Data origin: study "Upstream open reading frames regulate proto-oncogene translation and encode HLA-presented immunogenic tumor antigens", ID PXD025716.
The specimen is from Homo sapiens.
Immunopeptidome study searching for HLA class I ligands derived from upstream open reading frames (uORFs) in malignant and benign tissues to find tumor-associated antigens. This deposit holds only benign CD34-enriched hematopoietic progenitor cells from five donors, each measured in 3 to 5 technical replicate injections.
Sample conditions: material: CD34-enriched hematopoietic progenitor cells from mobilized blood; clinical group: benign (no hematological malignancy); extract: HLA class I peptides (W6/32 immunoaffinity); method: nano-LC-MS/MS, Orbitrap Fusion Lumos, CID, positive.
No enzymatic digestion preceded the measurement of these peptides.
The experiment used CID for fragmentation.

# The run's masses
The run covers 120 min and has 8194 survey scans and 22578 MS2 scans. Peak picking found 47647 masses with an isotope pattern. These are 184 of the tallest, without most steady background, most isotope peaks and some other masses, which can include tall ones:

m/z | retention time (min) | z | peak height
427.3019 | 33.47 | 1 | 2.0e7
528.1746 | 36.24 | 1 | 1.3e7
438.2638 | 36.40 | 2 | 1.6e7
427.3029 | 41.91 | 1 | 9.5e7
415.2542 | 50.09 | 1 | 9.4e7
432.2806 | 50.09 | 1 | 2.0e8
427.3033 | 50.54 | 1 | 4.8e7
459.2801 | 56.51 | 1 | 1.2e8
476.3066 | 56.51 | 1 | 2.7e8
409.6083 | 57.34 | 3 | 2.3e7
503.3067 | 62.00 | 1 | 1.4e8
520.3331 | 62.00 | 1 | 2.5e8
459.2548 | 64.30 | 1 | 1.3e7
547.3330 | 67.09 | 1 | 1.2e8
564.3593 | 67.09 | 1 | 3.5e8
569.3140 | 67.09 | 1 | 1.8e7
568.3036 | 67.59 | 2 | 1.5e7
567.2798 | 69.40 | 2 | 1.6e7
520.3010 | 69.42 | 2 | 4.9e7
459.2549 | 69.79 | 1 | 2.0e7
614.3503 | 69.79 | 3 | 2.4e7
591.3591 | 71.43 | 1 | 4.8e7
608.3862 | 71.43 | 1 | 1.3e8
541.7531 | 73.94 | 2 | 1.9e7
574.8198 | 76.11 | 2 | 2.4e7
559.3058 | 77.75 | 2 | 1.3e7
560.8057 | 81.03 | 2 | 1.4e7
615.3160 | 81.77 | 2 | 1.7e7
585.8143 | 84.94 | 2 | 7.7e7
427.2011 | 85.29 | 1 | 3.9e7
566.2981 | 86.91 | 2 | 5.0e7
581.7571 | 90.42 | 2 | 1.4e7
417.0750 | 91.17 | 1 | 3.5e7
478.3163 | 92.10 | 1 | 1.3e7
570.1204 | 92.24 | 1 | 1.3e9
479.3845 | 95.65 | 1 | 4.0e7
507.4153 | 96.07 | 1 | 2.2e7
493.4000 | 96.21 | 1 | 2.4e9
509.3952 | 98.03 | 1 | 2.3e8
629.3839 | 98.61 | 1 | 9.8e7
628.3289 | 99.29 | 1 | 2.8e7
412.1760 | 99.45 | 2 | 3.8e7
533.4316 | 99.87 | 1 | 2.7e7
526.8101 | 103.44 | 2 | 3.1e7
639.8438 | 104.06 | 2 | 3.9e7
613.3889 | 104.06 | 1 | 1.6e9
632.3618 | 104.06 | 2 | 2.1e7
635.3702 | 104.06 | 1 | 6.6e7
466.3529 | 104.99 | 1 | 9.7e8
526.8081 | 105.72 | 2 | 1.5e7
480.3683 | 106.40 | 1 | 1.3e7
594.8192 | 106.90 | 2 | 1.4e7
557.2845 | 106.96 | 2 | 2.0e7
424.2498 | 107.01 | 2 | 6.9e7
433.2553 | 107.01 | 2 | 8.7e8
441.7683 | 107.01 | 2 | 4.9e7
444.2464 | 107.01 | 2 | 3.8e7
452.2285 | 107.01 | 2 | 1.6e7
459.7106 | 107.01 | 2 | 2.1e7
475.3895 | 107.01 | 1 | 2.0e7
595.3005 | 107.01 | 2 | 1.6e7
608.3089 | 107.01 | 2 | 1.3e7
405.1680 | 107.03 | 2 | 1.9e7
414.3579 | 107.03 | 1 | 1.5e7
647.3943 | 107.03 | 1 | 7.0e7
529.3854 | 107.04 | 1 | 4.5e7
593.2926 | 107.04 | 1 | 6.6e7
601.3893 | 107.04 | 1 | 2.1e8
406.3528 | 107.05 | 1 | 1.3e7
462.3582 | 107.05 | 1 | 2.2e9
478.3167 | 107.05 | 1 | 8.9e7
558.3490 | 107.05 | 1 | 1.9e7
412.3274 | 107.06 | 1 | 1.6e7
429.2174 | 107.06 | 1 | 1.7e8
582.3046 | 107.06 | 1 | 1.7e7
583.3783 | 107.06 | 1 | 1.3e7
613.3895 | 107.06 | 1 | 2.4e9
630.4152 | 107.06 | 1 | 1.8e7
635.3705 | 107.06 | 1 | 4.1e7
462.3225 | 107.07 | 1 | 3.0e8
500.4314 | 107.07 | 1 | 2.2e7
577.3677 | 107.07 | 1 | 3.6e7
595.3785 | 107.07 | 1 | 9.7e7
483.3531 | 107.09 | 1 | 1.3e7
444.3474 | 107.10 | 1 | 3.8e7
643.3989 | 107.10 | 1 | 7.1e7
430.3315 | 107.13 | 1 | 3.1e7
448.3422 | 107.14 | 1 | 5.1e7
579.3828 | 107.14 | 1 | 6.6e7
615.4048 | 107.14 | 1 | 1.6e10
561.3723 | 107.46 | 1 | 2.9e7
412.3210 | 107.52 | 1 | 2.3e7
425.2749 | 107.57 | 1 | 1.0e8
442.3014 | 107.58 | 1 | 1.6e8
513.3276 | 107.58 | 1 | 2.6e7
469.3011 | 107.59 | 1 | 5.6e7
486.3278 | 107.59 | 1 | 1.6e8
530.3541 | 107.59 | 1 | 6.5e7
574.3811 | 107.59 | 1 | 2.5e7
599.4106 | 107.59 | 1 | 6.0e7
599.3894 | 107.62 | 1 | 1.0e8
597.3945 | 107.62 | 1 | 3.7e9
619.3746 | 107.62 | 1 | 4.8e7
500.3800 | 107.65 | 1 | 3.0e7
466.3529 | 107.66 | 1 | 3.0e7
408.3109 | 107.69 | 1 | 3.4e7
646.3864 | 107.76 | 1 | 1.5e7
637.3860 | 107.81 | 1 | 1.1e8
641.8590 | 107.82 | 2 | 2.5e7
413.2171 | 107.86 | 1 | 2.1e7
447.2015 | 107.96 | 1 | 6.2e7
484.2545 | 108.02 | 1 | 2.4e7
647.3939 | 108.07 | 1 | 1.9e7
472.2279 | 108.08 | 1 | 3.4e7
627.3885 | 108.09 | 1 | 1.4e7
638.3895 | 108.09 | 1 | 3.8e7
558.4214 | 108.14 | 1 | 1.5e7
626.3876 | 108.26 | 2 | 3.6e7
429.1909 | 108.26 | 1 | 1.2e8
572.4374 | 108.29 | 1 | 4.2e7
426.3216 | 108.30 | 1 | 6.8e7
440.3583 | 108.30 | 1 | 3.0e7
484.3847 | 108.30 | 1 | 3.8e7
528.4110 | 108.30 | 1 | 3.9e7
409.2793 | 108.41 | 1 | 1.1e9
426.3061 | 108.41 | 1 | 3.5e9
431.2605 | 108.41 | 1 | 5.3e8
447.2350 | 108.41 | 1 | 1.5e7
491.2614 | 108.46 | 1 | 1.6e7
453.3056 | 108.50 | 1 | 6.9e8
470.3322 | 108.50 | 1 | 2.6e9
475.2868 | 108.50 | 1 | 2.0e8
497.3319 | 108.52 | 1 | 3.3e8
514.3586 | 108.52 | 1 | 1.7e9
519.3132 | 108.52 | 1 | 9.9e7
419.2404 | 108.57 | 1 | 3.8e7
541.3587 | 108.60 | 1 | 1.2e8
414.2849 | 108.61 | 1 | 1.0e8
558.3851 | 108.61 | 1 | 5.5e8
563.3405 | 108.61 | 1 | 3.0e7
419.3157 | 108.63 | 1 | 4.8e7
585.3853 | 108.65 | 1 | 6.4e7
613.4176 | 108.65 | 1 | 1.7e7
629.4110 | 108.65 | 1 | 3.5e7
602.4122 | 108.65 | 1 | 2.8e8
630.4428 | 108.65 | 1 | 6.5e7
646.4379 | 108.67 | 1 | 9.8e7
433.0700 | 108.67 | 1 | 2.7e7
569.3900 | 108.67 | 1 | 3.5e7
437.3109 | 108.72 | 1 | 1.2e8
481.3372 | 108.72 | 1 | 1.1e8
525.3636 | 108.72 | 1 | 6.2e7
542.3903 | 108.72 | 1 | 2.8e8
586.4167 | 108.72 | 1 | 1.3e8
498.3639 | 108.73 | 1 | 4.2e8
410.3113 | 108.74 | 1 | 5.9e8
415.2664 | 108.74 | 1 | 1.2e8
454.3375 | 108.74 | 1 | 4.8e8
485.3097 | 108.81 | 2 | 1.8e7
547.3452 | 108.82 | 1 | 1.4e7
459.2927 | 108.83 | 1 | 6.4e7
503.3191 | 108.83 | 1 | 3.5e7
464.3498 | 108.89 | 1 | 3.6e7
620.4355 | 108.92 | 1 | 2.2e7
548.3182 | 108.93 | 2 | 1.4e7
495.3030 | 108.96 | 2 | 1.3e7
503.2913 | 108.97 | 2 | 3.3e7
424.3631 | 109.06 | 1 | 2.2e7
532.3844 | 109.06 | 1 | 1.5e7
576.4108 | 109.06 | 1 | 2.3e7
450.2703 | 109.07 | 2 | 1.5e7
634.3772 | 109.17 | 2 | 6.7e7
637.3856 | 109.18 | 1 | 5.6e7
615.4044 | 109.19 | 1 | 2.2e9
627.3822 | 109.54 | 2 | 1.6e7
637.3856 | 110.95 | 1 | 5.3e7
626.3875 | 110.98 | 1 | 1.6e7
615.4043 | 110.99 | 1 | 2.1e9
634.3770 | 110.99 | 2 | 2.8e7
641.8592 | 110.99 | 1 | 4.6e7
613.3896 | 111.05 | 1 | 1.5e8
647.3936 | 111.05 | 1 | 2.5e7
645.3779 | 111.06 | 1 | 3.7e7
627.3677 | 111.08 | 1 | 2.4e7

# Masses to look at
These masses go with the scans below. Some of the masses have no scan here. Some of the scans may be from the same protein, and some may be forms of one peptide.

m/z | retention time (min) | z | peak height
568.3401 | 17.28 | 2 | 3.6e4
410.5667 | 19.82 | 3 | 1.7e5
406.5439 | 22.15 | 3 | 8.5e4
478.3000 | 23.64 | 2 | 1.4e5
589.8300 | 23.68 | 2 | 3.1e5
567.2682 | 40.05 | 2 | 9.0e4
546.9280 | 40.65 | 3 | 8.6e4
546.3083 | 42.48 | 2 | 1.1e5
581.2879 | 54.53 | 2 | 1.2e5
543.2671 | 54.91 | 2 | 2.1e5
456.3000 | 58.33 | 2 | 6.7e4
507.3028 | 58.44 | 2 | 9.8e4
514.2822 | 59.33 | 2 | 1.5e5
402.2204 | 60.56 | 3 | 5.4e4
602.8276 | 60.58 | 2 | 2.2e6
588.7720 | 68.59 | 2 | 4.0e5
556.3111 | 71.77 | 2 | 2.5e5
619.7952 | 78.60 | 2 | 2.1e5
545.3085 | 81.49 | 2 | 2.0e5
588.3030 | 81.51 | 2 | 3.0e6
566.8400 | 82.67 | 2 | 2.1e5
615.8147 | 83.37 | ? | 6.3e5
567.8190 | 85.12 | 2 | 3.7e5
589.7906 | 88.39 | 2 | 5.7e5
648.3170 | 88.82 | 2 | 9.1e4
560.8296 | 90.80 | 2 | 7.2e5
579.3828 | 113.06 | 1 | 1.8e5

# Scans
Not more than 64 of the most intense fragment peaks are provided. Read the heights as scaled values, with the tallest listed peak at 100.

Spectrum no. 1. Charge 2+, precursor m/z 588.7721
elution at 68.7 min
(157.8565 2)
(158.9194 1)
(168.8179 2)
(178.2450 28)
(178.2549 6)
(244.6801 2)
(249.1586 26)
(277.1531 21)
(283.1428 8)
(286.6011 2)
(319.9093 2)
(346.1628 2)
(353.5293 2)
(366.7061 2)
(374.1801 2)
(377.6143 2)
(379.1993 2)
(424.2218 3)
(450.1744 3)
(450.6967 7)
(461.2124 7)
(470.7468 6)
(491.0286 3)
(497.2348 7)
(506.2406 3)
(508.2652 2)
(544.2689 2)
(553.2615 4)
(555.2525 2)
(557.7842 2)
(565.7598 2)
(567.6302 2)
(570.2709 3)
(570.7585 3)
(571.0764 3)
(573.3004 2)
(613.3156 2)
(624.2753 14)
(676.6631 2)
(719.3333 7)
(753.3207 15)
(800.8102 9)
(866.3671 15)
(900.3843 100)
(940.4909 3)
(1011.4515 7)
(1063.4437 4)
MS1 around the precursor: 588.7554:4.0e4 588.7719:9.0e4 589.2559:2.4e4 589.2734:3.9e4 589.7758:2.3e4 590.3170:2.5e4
Peaks accounted for:
mz,ion
374.1801,y3
461.2124,y4
624.2753,y5
753.3207,y6
900.3843,y7
450.6967,y7²⁺
1063.4437,y8
277.1531,b2
424.2218,b3
553.2615,b4
1011.4515,b8
249.1586,a2
Ranking:
* IYFEYSHAF: 0.99

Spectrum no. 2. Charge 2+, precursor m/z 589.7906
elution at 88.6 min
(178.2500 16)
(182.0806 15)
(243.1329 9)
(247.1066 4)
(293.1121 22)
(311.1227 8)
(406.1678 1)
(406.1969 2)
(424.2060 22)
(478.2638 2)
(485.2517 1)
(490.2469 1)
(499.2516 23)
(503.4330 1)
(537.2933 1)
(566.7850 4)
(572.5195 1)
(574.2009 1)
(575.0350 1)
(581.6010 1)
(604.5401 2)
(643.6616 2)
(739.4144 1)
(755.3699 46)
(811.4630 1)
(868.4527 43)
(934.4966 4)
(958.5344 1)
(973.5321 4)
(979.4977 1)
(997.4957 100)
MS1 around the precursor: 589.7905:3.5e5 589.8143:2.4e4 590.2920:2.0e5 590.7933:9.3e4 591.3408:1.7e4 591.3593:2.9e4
Peaks accounted for:
mz,ion
182.0806,y1
311.1227,y2
424.2060,y3
537.2933,y4
934.4966,y7
755.3699,b6
868.4527,b7
997.4957,b8
499.2516,b8²⁺
293.1121,y2-H2O
406.1969,y3-H2O
490.2469,b8-H2O²⁺
243.1329,int(LE)
Ranking:
* DEFHLILEY: 0.99

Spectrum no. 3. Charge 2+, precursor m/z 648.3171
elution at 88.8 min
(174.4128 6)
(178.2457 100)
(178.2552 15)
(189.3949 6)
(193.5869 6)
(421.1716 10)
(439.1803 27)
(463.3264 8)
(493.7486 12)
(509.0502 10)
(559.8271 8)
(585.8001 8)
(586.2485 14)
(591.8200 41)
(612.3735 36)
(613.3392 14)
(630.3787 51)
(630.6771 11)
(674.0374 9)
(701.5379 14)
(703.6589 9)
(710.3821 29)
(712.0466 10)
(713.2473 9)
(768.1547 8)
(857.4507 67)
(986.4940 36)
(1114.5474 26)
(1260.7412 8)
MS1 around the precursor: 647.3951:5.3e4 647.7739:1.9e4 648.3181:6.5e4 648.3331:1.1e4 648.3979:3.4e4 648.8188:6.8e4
Peaks accounted for:
mz,ion
439.1803,y3
586.2485,y4
710.3821,b6
857.4507,b7
986.4940,b8
493.7486,b8²⁺
1114.5474,b9
421.1716,y3-H2O
Ranking:
* (pyro)-QEIRSLFEQY: 0.90

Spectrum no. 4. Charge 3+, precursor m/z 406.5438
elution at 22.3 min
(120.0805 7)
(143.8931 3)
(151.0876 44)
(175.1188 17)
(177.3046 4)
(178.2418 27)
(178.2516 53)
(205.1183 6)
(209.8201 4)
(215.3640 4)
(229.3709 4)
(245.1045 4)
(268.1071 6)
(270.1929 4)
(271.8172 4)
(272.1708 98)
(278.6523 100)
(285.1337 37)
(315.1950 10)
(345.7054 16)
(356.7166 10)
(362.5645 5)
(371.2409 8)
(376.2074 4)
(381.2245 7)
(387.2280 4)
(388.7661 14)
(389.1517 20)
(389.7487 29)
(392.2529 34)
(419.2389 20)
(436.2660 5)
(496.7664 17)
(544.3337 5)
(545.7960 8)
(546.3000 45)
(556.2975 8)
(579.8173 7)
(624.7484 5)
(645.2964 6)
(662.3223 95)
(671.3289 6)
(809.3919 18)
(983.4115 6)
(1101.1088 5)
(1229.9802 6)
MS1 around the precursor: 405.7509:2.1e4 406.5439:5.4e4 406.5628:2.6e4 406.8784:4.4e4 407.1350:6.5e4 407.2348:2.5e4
Peaks accounted for:
mz,ion
175.1188,y1
272.1708,y2
205.1183,y3²⁺
556.2975,y4
278.6523,y4²⁺
671.3289,y5
419.2389,b3
662.3223,b5
809.3919,b6
645.2964,b5-NH3
285.1337,int(FH)
120.0805,imm(F)
Ranking:
* RYVQDFHPR: 0.99

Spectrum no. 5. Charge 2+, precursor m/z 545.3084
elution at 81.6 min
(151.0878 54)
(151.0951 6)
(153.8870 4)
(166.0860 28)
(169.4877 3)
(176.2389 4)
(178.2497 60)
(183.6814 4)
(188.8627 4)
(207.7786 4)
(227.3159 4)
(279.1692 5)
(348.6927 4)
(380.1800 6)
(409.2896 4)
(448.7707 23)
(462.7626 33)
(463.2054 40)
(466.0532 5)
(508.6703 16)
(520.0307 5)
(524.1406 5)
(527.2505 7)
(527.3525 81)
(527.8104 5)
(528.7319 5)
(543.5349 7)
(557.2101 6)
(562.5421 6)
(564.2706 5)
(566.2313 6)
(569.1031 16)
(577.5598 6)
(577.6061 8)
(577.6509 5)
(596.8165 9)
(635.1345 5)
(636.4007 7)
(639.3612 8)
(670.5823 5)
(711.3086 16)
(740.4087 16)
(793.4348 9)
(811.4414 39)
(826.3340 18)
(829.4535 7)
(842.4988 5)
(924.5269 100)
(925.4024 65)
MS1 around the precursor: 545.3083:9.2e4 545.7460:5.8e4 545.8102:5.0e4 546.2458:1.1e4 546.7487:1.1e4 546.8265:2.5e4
Peaks accounted for:
mz,ion
166.0860,y1
279.1692,y2
829.4535,y7
639.3612,b5
740.4087,b6
811.4414,b7
924.5269,b8
462.7626,b8²⁺
793.4348,b7-H2O
Ranking:
* LFQHITALF: 0.99
Looks chimeric with: QYSNAFDVF, charge 2, m/z 545.75; its peaks: y3 380.1800, y4 527.2505, b6 711.3086, b7 826.3340, b8 925.4024

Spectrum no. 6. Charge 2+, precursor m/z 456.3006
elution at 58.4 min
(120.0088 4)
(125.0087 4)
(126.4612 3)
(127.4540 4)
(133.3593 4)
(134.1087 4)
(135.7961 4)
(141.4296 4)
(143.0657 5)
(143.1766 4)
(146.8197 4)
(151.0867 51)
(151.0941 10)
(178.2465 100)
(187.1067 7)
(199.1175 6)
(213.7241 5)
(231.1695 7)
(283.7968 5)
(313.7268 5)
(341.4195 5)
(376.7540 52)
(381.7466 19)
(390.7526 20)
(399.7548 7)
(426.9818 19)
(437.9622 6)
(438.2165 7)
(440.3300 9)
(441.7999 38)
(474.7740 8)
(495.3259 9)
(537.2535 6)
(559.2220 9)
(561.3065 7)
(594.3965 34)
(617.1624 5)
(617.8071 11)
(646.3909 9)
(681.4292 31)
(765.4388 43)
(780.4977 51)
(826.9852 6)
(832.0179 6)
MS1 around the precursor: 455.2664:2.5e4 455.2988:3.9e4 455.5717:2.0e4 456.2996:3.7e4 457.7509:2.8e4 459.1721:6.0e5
Peaks accounted for:
mz,ion
231.1695,y2
399.7548,y8²⁺
495.3259,b5
594.3965,b6
681.4292,b7
780.4977,b8
390.7526,b8²⁺
381.7466,b8-H2O²⁺
Ranking:
* LPKGVVSVL: 0.98

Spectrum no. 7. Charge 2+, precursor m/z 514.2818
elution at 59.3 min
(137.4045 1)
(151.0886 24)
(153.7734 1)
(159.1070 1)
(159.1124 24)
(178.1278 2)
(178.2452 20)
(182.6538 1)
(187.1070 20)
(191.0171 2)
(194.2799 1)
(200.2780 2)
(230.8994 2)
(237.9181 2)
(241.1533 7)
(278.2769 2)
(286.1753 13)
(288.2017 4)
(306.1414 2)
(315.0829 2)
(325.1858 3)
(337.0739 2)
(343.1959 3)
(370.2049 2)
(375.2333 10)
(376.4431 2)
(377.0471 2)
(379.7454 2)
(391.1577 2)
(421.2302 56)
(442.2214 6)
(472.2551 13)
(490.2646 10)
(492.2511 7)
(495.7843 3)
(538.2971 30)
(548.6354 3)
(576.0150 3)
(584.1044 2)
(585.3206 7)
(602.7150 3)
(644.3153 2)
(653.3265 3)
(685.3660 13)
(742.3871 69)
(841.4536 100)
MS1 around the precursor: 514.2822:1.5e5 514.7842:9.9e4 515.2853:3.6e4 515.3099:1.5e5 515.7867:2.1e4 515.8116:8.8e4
Peaks accounted for:
mz,ion
288.2017,y2
375.2333,y3
538.2971,y4
685.3660,y5
742.3871,y6
841.4536,y7
421.2302,y7²⁺
187.1070,b2
286.1753,b3
343.1959,b4
490.2646,b5
653.3265,b6
325.1858,b4-H2O
472.2551,b5-H2O
159.1124,a2
Ranking:
* SVVGFYSLR: 0.99

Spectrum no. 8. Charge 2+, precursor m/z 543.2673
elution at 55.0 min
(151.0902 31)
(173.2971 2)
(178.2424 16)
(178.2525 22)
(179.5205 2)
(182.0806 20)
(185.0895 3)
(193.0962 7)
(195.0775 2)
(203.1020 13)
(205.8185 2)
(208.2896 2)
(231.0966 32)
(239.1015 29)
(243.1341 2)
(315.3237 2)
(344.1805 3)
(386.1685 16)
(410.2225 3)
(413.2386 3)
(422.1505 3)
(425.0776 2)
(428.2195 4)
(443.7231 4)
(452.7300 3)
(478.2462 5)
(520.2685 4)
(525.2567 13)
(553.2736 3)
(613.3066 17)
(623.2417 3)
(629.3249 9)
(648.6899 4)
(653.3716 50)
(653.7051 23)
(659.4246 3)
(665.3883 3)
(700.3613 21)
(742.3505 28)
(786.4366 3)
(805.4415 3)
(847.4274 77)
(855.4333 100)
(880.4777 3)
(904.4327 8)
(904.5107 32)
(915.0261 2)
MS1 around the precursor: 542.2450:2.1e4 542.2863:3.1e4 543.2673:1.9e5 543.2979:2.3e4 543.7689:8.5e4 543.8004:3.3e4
Peaks accounted for:
mz,ion
182.0806,y1
239.1015,y2
386.1685,y3
613.3066,y5
742.3505,y6
855.4333,y7
428.2195,y7²⁺
231.0966,b2
344.1805,b3
629.3249,b5
700.3613,b6
847.4274,b7
452.7300,b8²⁺
443.7231,b8-H2O²⁺
203.1020,a2
243.1341,int(EL)
Ranking:
* TELERAFGY: 0.99

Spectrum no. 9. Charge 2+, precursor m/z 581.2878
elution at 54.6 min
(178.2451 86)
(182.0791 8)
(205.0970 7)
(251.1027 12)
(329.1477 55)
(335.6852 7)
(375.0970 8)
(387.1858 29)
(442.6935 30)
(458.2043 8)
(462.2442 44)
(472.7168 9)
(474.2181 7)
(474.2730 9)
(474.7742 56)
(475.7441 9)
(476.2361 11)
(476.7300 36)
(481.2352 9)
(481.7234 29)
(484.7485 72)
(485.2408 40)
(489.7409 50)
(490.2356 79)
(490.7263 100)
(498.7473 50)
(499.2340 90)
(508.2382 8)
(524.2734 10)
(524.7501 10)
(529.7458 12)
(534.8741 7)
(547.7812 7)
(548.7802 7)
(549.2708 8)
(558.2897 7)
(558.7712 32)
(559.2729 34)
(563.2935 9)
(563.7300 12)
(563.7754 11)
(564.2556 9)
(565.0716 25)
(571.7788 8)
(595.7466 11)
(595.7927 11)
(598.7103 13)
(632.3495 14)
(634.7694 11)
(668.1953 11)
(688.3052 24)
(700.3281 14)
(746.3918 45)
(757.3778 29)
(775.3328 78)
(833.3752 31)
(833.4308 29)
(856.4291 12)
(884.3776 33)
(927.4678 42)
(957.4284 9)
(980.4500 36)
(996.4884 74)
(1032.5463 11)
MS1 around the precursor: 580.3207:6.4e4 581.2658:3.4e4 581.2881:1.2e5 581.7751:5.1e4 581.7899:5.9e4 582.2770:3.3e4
Peaks accounted for:
mz,ion
329.1477,y2
700.3281,y6
856.4291,y7
927.4678,y8
462.2442,b4
632.3495,b6
746.3918,b7
833.4308,b8
996.4884,b9
498.7473,b9²⁺
489.7409,b9-H2O²⁺
490.2356,b9-NH3²⁺
Ranking:
* AYARIGNSYF: 0.99

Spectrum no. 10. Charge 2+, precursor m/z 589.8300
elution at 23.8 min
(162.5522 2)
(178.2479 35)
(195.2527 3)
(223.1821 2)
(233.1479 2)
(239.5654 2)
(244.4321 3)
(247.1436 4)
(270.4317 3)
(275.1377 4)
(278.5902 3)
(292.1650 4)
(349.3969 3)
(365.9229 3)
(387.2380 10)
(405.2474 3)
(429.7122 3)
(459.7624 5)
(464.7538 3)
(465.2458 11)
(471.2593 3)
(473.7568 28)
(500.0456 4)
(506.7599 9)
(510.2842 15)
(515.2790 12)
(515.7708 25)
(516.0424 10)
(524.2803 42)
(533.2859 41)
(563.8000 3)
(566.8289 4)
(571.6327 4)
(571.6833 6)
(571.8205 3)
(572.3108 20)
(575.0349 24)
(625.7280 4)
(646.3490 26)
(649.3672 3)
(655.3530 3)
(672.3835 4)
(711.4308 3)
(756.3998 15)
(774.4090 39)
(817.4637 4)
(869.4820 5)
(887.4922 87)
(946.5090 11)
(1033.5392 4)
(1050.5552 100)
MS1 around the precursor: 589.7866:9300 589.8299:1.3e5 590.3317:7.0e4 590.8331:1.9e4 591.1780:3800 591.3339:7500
Peaks accounted for:
mz,ion
233.1479,y2
646.3490,y5
774.4090,y6
887.4922,y7
1050.5552,y8
292.1650,b2
405.2474,b3
817.4637,b6
946.5090,b7
473.7568,b7²⁺
524.2803,b8²⁺
756.3998,y6-H2O
869.4820,y7-H2O
275.1377,b2-NH3
387.2380,b3-H2O
672.3835,b5-NH3
464.7538,b7-H2O²⁺
465.2458,b7-NH3²⁺
515.2790,b8-H2O²⁺
515.7708,b8-NH3²⁺
Ranking:
* KYIQRQETI: 0.99

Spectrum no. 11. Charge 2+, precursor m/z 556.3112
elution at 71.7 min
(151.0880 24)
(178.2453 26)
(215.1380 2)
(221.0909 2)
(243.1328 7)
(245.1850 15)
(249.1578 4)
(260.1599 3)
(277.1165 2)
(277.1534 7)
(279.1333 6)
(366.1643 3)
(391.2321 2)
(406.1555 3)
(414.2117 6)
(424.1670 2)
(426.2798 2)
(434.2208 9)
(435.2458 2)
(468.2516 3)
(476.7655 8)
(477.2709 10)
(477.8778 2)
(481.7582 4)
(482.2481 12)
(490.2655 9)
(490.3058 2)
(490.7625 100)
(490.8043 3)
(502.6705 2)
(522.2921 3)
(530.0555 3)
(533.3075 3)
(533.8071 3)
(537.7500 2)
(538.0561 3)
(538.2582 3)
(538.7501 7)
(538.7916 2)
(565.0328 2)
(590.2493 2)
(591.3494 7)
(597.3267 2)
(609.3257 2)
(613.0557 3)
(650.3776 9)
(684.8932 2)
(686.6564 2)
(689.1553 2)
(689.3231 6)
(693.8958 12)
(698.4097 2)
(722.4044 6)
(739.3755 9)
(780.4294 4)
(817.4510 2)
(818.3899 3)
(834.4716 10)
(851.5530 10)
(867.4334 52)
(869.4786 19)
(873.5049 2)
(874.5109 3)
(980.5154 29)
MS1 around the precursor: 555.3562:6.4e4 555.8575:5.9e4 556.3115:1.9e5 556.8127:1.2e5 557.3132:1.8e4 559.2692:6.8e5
Peaks accounted for:
mz,ion
245.1850,y2
698.4097,y6
277.1534,b2
414.2117,b3
739.3755,b6
867.4334,b7
434.2208,b7²⁺
980.5154,b8
490.7625,b8²⁺
817.4510,y7-H2O
481.7582,b8-H2O²⁺
482.2481,b8-NH3²⁺
249.1578,a2
Ranking:
* IYHPDIQLL: 0.99
Looks chimeric with: KYVTVYNLI, charge 2, m/z 556.82; its peaks: b3 391.2321, y4 522.2921, b5 591.3494, y6 722.4044

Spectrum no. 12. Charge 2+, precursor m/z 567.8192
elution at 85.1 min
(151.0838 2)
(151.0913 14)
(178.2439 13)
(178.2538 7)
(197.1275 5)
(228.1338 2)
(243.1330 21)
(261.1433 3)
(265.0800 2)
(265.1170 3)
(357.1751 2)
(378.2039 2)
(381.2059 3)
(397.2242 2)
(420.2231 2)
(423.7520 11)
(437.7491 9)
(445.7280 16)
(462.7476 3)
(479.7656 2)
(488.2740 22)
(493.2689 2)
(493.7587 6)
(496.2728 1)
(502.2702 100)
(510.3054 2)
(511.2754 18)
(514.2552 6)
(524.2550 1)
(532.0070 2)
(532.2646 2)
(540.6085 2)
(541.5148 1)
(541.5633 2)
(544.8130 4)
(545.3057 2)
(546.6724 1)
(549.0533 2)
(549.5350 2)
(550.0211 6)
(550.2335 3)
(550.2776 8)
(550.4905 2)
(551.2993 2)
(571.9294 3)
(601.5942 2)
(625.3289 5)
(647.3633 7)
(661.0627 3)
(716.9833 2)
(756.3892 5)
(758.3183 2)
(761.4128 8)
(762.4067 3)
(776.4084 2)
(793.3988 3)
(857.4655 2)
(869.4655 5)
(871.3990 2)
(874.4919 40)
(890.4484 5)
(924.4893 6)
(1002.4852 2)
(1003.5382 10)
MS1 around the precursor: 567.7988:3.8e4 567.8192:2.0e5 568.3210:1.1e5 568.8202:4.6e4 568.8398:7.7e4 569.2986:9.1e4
Peaks accounted for:
mz,ion
261.1433,y2
488.2740,y4
625.3289,y5
924.4893,y7
462.7476,y7²⁺
511.2754,y8²⁺
397.2242,b3
510.3054,b4
647.3633,b5
761.4128,b6
381.2059,b6²⁺
874.4919,b7
437.7491,b7²⁺
1003.5382,b8
502.2702,b8²⁺
243.1330,y2-H2O
857.4655,b7-NH3
493.2689,b8-H2O²⁺
493.7587,b8-NH3²⁺
228.1338,int(NI)
357.1751,int(NIE)
Ranking:
* LPWLHNIEL: 0.99

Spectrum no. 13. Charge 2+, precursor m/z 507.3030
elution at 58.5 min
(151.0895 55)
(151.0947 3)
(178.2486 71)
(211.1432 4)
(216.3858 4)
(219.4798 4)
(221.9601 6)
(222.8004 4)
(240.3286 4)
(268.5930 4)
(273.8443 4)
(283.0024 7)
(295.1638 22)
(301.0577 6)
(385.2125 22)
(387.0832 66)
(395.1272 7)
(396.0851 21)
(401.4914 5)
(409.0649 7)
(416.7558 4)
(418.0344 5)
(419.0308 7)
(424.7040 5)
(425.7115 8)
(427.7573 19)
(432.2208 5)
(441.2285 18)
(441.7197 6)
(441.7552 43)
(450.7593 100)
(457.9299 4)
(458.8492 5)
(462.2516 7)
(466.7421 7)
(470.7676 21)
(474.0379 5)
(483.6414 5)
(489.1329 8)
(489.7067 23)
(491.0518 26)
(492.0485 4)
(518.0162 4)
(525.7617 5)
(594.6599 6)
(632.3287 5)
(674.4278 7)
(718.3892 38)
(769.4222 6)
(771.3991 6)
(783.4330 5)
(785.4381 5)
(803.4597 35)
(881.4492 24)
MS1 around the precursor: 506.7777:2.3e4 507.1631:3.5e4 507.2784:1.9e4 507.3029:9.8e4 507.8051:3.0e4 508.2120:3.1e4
Peaks accounted for:
mz,ion
803.4597,y7
450.7593,y8²⁺
211.1432,b2
783.4330,b7
441.7552,b8²⁺
Ranking:
* LPSSRIEVL: 0.99

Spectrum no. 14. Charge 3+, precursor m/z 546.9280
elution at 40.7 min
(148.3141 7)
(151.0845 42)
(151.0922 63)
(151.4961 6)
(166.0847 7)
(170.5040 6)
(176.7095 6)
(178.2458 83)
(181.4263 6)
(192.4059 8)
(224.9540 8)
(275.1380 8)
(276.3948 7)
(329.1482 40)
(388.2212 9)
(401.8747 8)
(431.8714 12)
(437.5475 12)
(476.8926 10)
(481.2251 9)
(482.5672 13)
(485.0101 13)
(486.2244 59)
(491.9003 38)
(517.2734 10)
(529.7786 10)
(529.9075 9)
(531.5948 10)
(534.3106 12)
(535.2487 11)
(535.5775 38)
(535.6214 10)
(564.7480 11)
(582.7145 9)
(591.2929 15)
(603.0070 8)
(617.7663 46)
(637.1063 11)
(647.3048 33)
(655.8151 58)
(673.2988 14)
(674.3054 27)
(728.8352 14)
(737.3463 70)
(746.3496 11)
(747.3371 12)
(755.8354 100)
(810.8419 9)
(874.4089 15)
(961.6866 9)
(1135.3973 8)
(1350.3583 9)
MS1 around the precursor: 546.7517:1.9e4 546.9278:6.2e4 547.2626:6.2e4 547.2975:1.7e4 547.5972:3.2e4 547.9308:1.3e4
Peaks accounted for:
mz,ion
166.0847,y1
329.1482,y2
617.7663,y9²⁺
674.3054,y10²⁺
755.8354,y11²⁺
591.2929,b9²⁺
655.8151,b10²⁺
737.3463,b11²⁺
275.1380,b2-NH3
388.2212,b3-NH3
647.3048,b10-NH3²⁺
728.8352,b11-NH3²⁺
Ranking:
* KYLPYNHQHEYF: 0.99

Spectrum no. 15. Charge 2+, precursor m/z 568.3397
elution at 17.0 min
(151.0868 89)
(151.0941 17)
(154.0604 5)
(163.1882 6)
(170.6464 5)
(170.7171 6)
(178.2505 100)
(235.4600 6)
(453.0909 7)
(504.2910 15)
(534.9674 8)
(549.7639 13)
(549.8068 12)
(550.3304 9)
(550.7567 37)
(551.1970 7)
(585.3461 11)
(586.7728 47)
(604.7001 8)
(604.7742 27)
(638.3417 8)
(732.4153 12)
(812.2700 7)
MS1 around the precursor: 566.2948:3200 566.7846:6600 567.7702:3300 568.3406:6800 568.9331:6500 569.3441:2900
Peaks accounted for: no assignments
Ranking: none found

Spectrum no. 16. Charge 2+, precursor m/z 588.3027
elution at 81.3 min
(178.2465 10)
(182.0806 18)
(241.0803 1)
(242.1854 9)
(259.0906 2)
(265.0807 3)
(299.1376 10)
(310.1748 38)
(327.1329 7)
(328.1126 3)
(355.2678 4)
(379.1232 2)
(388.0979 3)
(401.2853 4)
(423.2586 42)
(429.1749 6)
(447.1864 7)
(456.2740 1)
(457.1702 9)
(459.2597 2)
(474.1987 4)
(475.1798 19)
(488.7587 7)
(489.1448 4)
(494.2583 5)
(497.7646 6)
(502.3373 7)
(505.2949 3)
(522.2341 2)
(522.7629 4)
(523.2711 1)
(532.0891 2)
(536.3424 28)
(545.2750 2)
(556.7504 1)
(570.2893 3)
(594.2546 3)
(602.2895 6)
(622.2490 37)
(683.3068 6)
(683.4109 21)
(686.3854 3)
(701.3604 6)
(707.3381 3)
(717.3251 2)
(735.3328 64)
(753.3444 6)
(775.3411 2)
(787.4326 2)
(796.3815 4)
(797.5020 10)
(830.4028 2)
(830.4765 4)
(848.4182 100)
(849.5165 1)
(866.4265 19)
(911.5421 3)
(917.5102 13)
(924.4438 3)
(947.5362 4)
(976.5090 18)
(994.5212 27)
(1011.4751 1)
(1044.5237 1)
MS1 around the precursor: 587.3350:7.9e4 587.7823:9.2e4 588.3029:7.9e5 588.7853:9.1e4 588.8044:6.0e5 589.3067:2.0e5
Peaks accounted for:
mz,ion
182.0806,y1
310.1748,y2
423.2586,y3
536.3424,y4
683.4109,y5
830.4765,y6
917.5102,y7
459.2597,y7²⁺
259.0906,b2
753.3444,b6
866.4265,b7
994.5212,b8
497.7646,b8²⁺
241.0803,b2-H2O
328.1126,b3-H2O
475.1798,b4-H2O
622.2490,b5-H2O
735.3328,b6-H2O
848.4182,b7-H2O
976.5090,b8-H2O
488.7587,b8-H2O²⁺
242.1854,int(LK)
355.2678,int(ILK)
502.3373,int(FILK)
Ranking:
* EESFFILKY: 0.99
Looks chimeric with: YYLNEIQSF, charge 2, m/z 588.78; its peaks: b2 327.1329, y4 494.2583, b6 796.3815, b7 924.4438, b8 1011.4751

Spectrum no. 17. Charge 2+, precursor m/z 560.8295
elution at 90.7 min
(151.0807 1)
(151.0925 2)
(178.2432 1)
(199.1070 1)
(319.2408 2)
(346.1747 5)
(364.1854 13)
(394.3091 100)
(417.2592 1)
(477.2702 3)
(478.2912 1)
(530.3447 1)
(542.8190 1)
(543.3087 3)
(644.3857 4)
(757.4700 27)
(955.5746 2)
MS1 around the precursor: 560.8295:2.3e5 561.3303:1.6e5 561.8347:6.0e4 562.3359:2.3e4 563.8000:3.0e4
Peaks accounted for:
mz,ion
364.1854,y3
477.2702,y4
417.2592,b3
530.3447,b4
644.3857,b5
757.4700,b6
955.5746,b8
478.2912,b8²⁺
346.1747,y3-H2O
Ranking:
* RFILNLPTF: 0.99

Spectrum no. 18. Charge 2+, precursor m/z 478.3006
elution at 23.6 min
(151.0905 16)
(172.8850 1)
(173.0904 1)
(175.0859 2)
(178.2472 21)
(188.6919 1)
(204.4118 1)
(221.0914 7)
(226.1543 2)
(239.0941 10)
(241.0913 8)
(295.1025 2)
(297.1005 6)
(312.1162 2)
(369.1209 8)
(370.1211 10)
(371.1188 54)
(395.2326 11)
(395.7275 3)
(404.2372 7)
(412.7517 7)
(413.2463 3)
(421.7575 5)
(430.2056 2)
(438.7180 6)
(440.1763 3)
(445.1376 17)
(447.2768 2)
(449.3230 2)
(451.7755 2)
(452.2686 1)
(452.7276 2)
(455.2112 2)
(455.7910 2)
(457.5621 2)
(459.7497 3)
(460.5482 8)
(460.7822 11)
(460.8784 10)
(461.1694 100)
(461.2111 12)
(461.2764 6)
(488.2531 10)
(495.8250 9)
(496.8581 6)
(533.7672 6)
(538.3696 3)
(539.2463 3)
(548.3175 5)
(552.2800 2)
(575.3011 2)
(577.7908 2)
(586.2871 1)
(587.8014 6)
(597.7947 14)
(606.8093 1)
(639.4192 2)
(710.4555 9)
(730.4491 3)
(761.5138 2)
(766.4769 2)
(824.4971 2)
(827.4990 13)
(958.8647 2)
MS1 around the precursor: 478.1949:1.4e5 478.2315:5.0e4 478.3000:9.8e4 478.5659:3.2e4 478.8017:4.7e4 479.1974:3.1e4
Peaks accounted for:
mz,ion
730.4491,y7
827.4990,y8
226.1543,b2
538.3696,b5
639.4192,b6
710.4555,b7
824.4971,b8
412.7517,b8²⁺
449.3230,b4-H2O
404.2372,b8-NH3²⁺
Ranking:
* KPKIATANL: 0.90

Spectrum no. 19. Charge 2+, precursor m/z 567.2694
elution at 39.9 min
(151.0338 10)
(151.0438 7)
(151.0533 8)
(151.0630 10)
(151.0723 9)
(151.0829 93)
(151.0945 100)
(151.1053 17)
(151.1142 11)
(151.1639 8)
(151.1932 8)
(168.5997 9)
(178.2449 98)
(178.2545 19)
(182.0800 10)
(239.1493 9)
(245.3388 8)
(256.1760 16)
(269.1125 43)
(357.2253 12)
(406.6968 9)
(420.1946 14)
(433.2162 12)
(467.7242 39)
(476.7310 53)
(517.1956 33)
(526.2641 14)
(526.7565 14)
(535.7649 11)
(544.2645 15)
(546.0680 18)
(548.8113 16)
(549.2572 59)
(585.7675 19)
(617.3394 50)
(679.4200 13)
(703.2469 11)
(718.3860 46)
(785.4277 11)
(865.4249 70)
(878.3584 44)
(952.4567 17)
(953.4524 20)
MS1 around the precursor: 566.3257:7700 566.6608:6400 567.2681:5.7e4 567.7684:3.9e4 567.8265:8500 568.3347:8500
Peaks accounted for:
mz,ion
182.0800,y1
269.1125,y2
517.1956,y4
878.3584,y7
256.1760,b2
357.2253,b3
617.3394,b5
718.3860,b6
865.4249,b7
433.2162,b7²⁺
952.4567,b8
476.7310,b8²⁺
239.1493,b2-NH3
467.7242,b8-H2O²⁺
953.4524,b8 M+1
Ranking:
* VRTPYTM(ox)SY: 0.99

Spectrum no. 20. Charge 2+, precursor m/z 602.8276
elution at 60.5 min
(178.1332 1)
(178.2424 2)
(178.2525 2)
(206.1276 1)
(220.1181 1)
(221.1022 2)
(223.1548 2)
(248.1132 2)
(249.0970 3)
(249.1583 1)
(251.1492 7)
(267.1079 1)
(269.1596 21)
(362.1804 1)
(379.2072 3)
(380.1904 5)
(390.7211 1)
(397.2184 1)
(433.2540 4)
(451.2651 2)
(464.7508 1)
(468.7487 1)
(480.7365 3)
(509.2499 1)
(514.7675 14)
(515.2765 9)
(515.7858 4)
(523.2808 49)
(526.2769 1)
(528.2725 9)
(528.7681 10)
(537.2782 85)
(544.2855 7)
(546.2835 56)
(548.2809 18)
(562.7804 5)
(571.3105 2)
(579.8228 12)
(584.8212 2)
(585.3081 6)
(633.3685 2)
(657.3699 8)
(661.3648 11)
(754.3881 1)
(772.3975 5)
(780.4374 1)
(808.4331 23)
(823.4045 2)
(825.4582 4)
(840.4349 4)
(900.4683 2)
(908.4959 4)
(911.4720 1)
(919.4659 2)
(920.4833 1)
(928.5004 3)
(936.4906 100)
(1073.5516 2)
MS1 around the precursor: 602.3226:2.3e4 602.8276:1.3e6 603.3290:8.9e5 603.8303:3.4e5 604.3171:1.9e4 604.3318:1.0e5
Peaks accounted for:
mz,ion
269.1596,y2
397.2184,y3
544.2855,y4
657.3699,y5
772.3975,y6
928.5004,y7
464.7508,y7²⁺
546.2835,y8²⁺
433.2540,b3
548.2809,b4
661.3648,b5
808.4331,b6
936.4906,b7
468.7487,b7²⁺
1073.5516,b8
537.2782,b8²⁺
251.1492,y2-H2O
379.2072,y3-H2O
380.1904,y3-NH3
526.2769,y4-H2O
754.3881,y6-H2O
911.4720,y7-NH3
919.4659,b7-NH3
528.2725,b8-H2O²⁺
528.7681,b8-NH3²⁺
249.1583,a2
633.3685,a5
780.4374,a6
908.4959,a7
Ranking:
* LYRDIFQHL: 0.99

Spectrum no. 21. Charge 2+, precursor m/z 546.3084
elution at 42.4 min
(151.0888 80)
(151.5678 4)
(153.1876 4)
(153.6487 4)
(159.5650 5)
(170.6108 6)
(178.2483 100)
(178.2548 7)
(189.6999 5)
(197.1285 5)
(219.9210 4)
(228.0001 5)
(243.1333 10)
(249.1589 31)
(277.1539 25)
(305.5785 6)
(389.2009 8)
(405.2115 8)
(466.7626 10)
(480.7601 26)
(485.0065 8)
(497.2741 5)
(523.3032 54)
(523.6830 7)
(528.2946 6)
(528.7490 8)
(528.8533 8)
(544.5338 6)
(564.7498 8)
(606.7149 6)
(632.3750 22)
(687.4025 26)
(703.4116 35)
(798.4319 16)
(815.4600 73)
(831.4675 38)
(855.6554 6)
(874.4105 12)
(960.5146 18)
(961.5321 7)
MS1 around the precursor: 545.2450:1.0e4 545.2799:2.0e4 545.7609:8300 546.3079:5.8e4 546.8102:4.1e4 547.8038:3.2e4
Peaks accounted for:
mz,ion
389.2009,y3
687.4025,y6
815.4600,y7
277.1539,b2
405.2115,b3
632.3750,b5
703.4116,b6
831.4675,b7
960.5146,b8
480.7601,b8²⁺
243.1333,y2-H2O
798.4319,y7-NH3
249.1589,a2
Ranking:
* LYQKVAQEI: 0.99

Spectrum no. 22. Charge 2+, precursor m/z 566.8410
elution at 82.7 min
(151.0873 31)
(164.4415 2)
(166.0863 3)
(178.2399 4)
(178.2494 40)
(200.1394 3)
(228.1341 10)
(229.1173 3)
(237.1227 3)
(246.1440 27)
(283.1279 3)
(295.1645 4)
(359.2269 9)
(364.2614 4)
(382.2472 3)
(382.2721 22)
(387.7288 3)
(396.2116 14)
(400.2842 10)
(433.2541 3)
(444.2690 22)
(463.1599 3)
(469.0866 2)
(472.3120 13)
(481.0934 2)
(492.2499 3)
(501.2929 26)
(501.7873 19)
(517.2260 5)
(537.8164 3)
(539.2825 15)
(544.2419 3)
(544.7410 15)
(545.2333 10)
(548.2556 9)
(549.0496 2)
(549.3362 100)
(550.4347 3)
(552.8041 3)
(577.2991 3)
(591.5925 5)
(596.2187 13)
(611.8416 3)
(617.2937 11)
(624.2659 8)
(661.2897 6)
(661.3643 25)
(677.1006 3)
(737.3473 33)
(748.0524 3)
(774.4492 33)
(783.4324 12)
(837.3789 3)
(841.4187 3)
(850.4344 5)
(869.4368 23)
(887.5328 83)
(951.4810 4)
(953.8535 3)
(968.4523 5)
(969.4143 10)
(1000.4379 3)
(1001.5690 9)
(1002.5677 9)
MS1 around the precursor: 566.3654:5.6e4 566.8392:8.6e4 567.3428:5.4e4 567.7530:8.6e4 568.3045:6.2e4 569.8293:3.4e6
Peaks accounted for:
mz,ion
246.1440,y2
359.2269,y3
472.3120,y4
433.2541,b3
661.3643,b5
774.4492,b6
387.7288,b6²⁺
887.5328,b7
444.2690,b7²⁺
1001.5690,b8
501.2929,b8²⁺
228.1341,y2-H2O
229.1173,y2-NH3
1002.5677,b8 M+1
Ranking:
* RYLEVLINL: 0.99

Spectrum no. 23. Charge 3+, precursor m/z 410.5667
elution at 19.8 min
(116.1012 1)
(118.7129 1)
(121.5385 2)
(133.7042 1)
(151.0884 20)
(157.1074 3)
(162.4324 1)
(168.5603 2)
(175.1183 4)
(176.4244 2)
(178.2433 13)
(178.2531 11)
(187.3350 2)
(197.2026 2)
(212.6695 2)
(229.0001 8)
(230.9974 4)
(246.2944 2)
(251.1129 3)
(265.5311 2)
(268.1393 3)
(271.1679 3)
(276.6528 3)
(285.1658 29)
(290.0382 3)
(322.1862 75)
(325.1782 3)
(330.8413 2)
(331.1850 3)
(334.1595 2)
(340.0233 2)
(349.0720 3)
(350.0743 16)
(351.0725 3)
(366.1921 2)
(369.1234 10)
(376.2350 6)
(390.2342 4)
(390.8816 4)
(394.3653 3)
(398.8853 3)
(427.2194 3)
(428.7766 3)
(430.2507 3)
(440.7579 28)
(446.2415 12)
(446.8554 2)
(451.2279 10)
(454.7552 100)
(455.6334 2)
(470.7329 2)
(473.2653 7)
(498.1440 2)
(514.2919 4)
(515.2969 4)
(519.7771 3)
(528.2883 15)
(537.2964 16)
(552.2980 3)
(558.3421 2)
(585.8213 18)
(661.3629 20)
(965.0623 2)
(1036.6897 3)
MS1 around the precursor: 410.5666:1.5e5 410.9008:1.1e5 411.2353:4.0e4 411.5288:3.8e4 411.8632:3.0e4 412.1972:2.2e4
Peaks accounted for:
mz,ion
175.1183,y1
322.1862,y2
451.2279,y3
661.3629,y5
331.1850,y5²⁺
473.2653,y7²⁺
537.2964,y8²⁺
285.1658,b2
390.2342,b6²⁺
454.7552,b7²⁺
528.2883,b8²⁺
157.1074,y1-H2O
268.1393,b2-NH3
552.2980,b4-NH3
276.6528,b4-NH3²⁺
325.1782,b5-NH3²⁺
446.2415,b7-NH3²⁺
519.7771,b8-NH3²⁺
Ranking:
* RQQRPLEFR: 0.99

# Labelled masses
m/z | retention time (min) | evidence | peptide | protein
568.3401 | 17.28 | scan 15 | unknown | -
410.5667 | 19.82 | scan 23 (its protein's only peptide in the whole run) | RQQRPLEFR | MLF2 (rests on one peptide)
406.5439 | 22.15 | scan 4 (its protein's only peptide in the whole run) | RYVQDFHPR | SCO2 (rests on one peptide)
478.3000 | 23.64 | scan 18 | KPKIATANL | TMEM214
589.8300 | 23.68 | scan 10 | KYIQRQETI | MX1
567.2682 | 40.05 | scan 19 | VRTPYTM(ox)SY | RBM4
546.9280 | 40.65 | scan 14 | KYLPYNHQHEYF | FADS2
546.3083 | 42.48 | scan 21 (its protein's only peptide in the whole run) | LYQKVAQEI | ELMO1 (rests on one peptide)
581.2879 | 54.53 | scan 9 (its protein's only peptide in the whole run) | AYARIGNSYF | STIP1 (rests on one peptide)
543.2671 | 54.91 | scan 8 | TELERAFGY | SRSF3
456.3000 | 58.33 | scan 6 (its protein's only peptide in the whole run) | LPKGVVSVL | GRIK5 (rests on one peptide)
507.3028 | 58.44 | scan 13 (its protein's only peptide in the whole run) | LPSSRIEVL | USP6NL (rests on one peptide)
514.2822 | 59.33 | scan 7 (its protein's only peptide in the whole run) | SVVGFYSLR | LMBR1 (rests on one peptide)
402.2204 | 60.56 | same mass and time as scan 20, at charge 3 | LYRDIFQHL | NFE2
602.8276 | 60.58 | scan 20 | LYRDIFQHL | NFE2
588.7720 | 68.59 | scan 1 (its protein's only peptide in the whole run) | IYFEYSHAF | MSH3 (rests on one peptide)
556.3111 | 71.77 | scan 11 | IYHPDIQLL | VPS13C
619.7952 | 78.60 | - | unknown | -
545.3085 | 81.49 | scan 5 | LFQHITALF | JKAMP
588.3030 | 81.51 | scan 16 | EESFFILKY | COPB2
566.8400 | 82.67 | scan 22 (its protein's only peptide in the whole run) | RYLEVLINL | RBM43 (rests on one peptide)
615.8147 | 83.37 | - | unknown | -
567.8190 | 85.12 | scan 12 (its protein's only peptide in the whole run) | LPWLHNIEL | FRY (rests on one peptide)
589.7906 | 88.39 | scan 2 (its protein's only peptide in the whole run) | DEFHLILEY | ADPGK (rests on one peptide)
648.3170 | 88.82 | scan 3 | (pyro)-QEIRSLFEQY | RBM4 (or a close relative)
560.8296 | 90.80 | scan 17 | RFILNLPTF | PSMB2
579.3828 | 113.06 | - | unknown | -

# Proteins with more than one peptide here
- Scans 3 and 19: 2 peptides of RNA-binding protein 4 (RBM4, Q9BWF3). These scans cover residues 16-25 and 197-205 of its 364 residues. 1 of the peptides could also come from a close relative.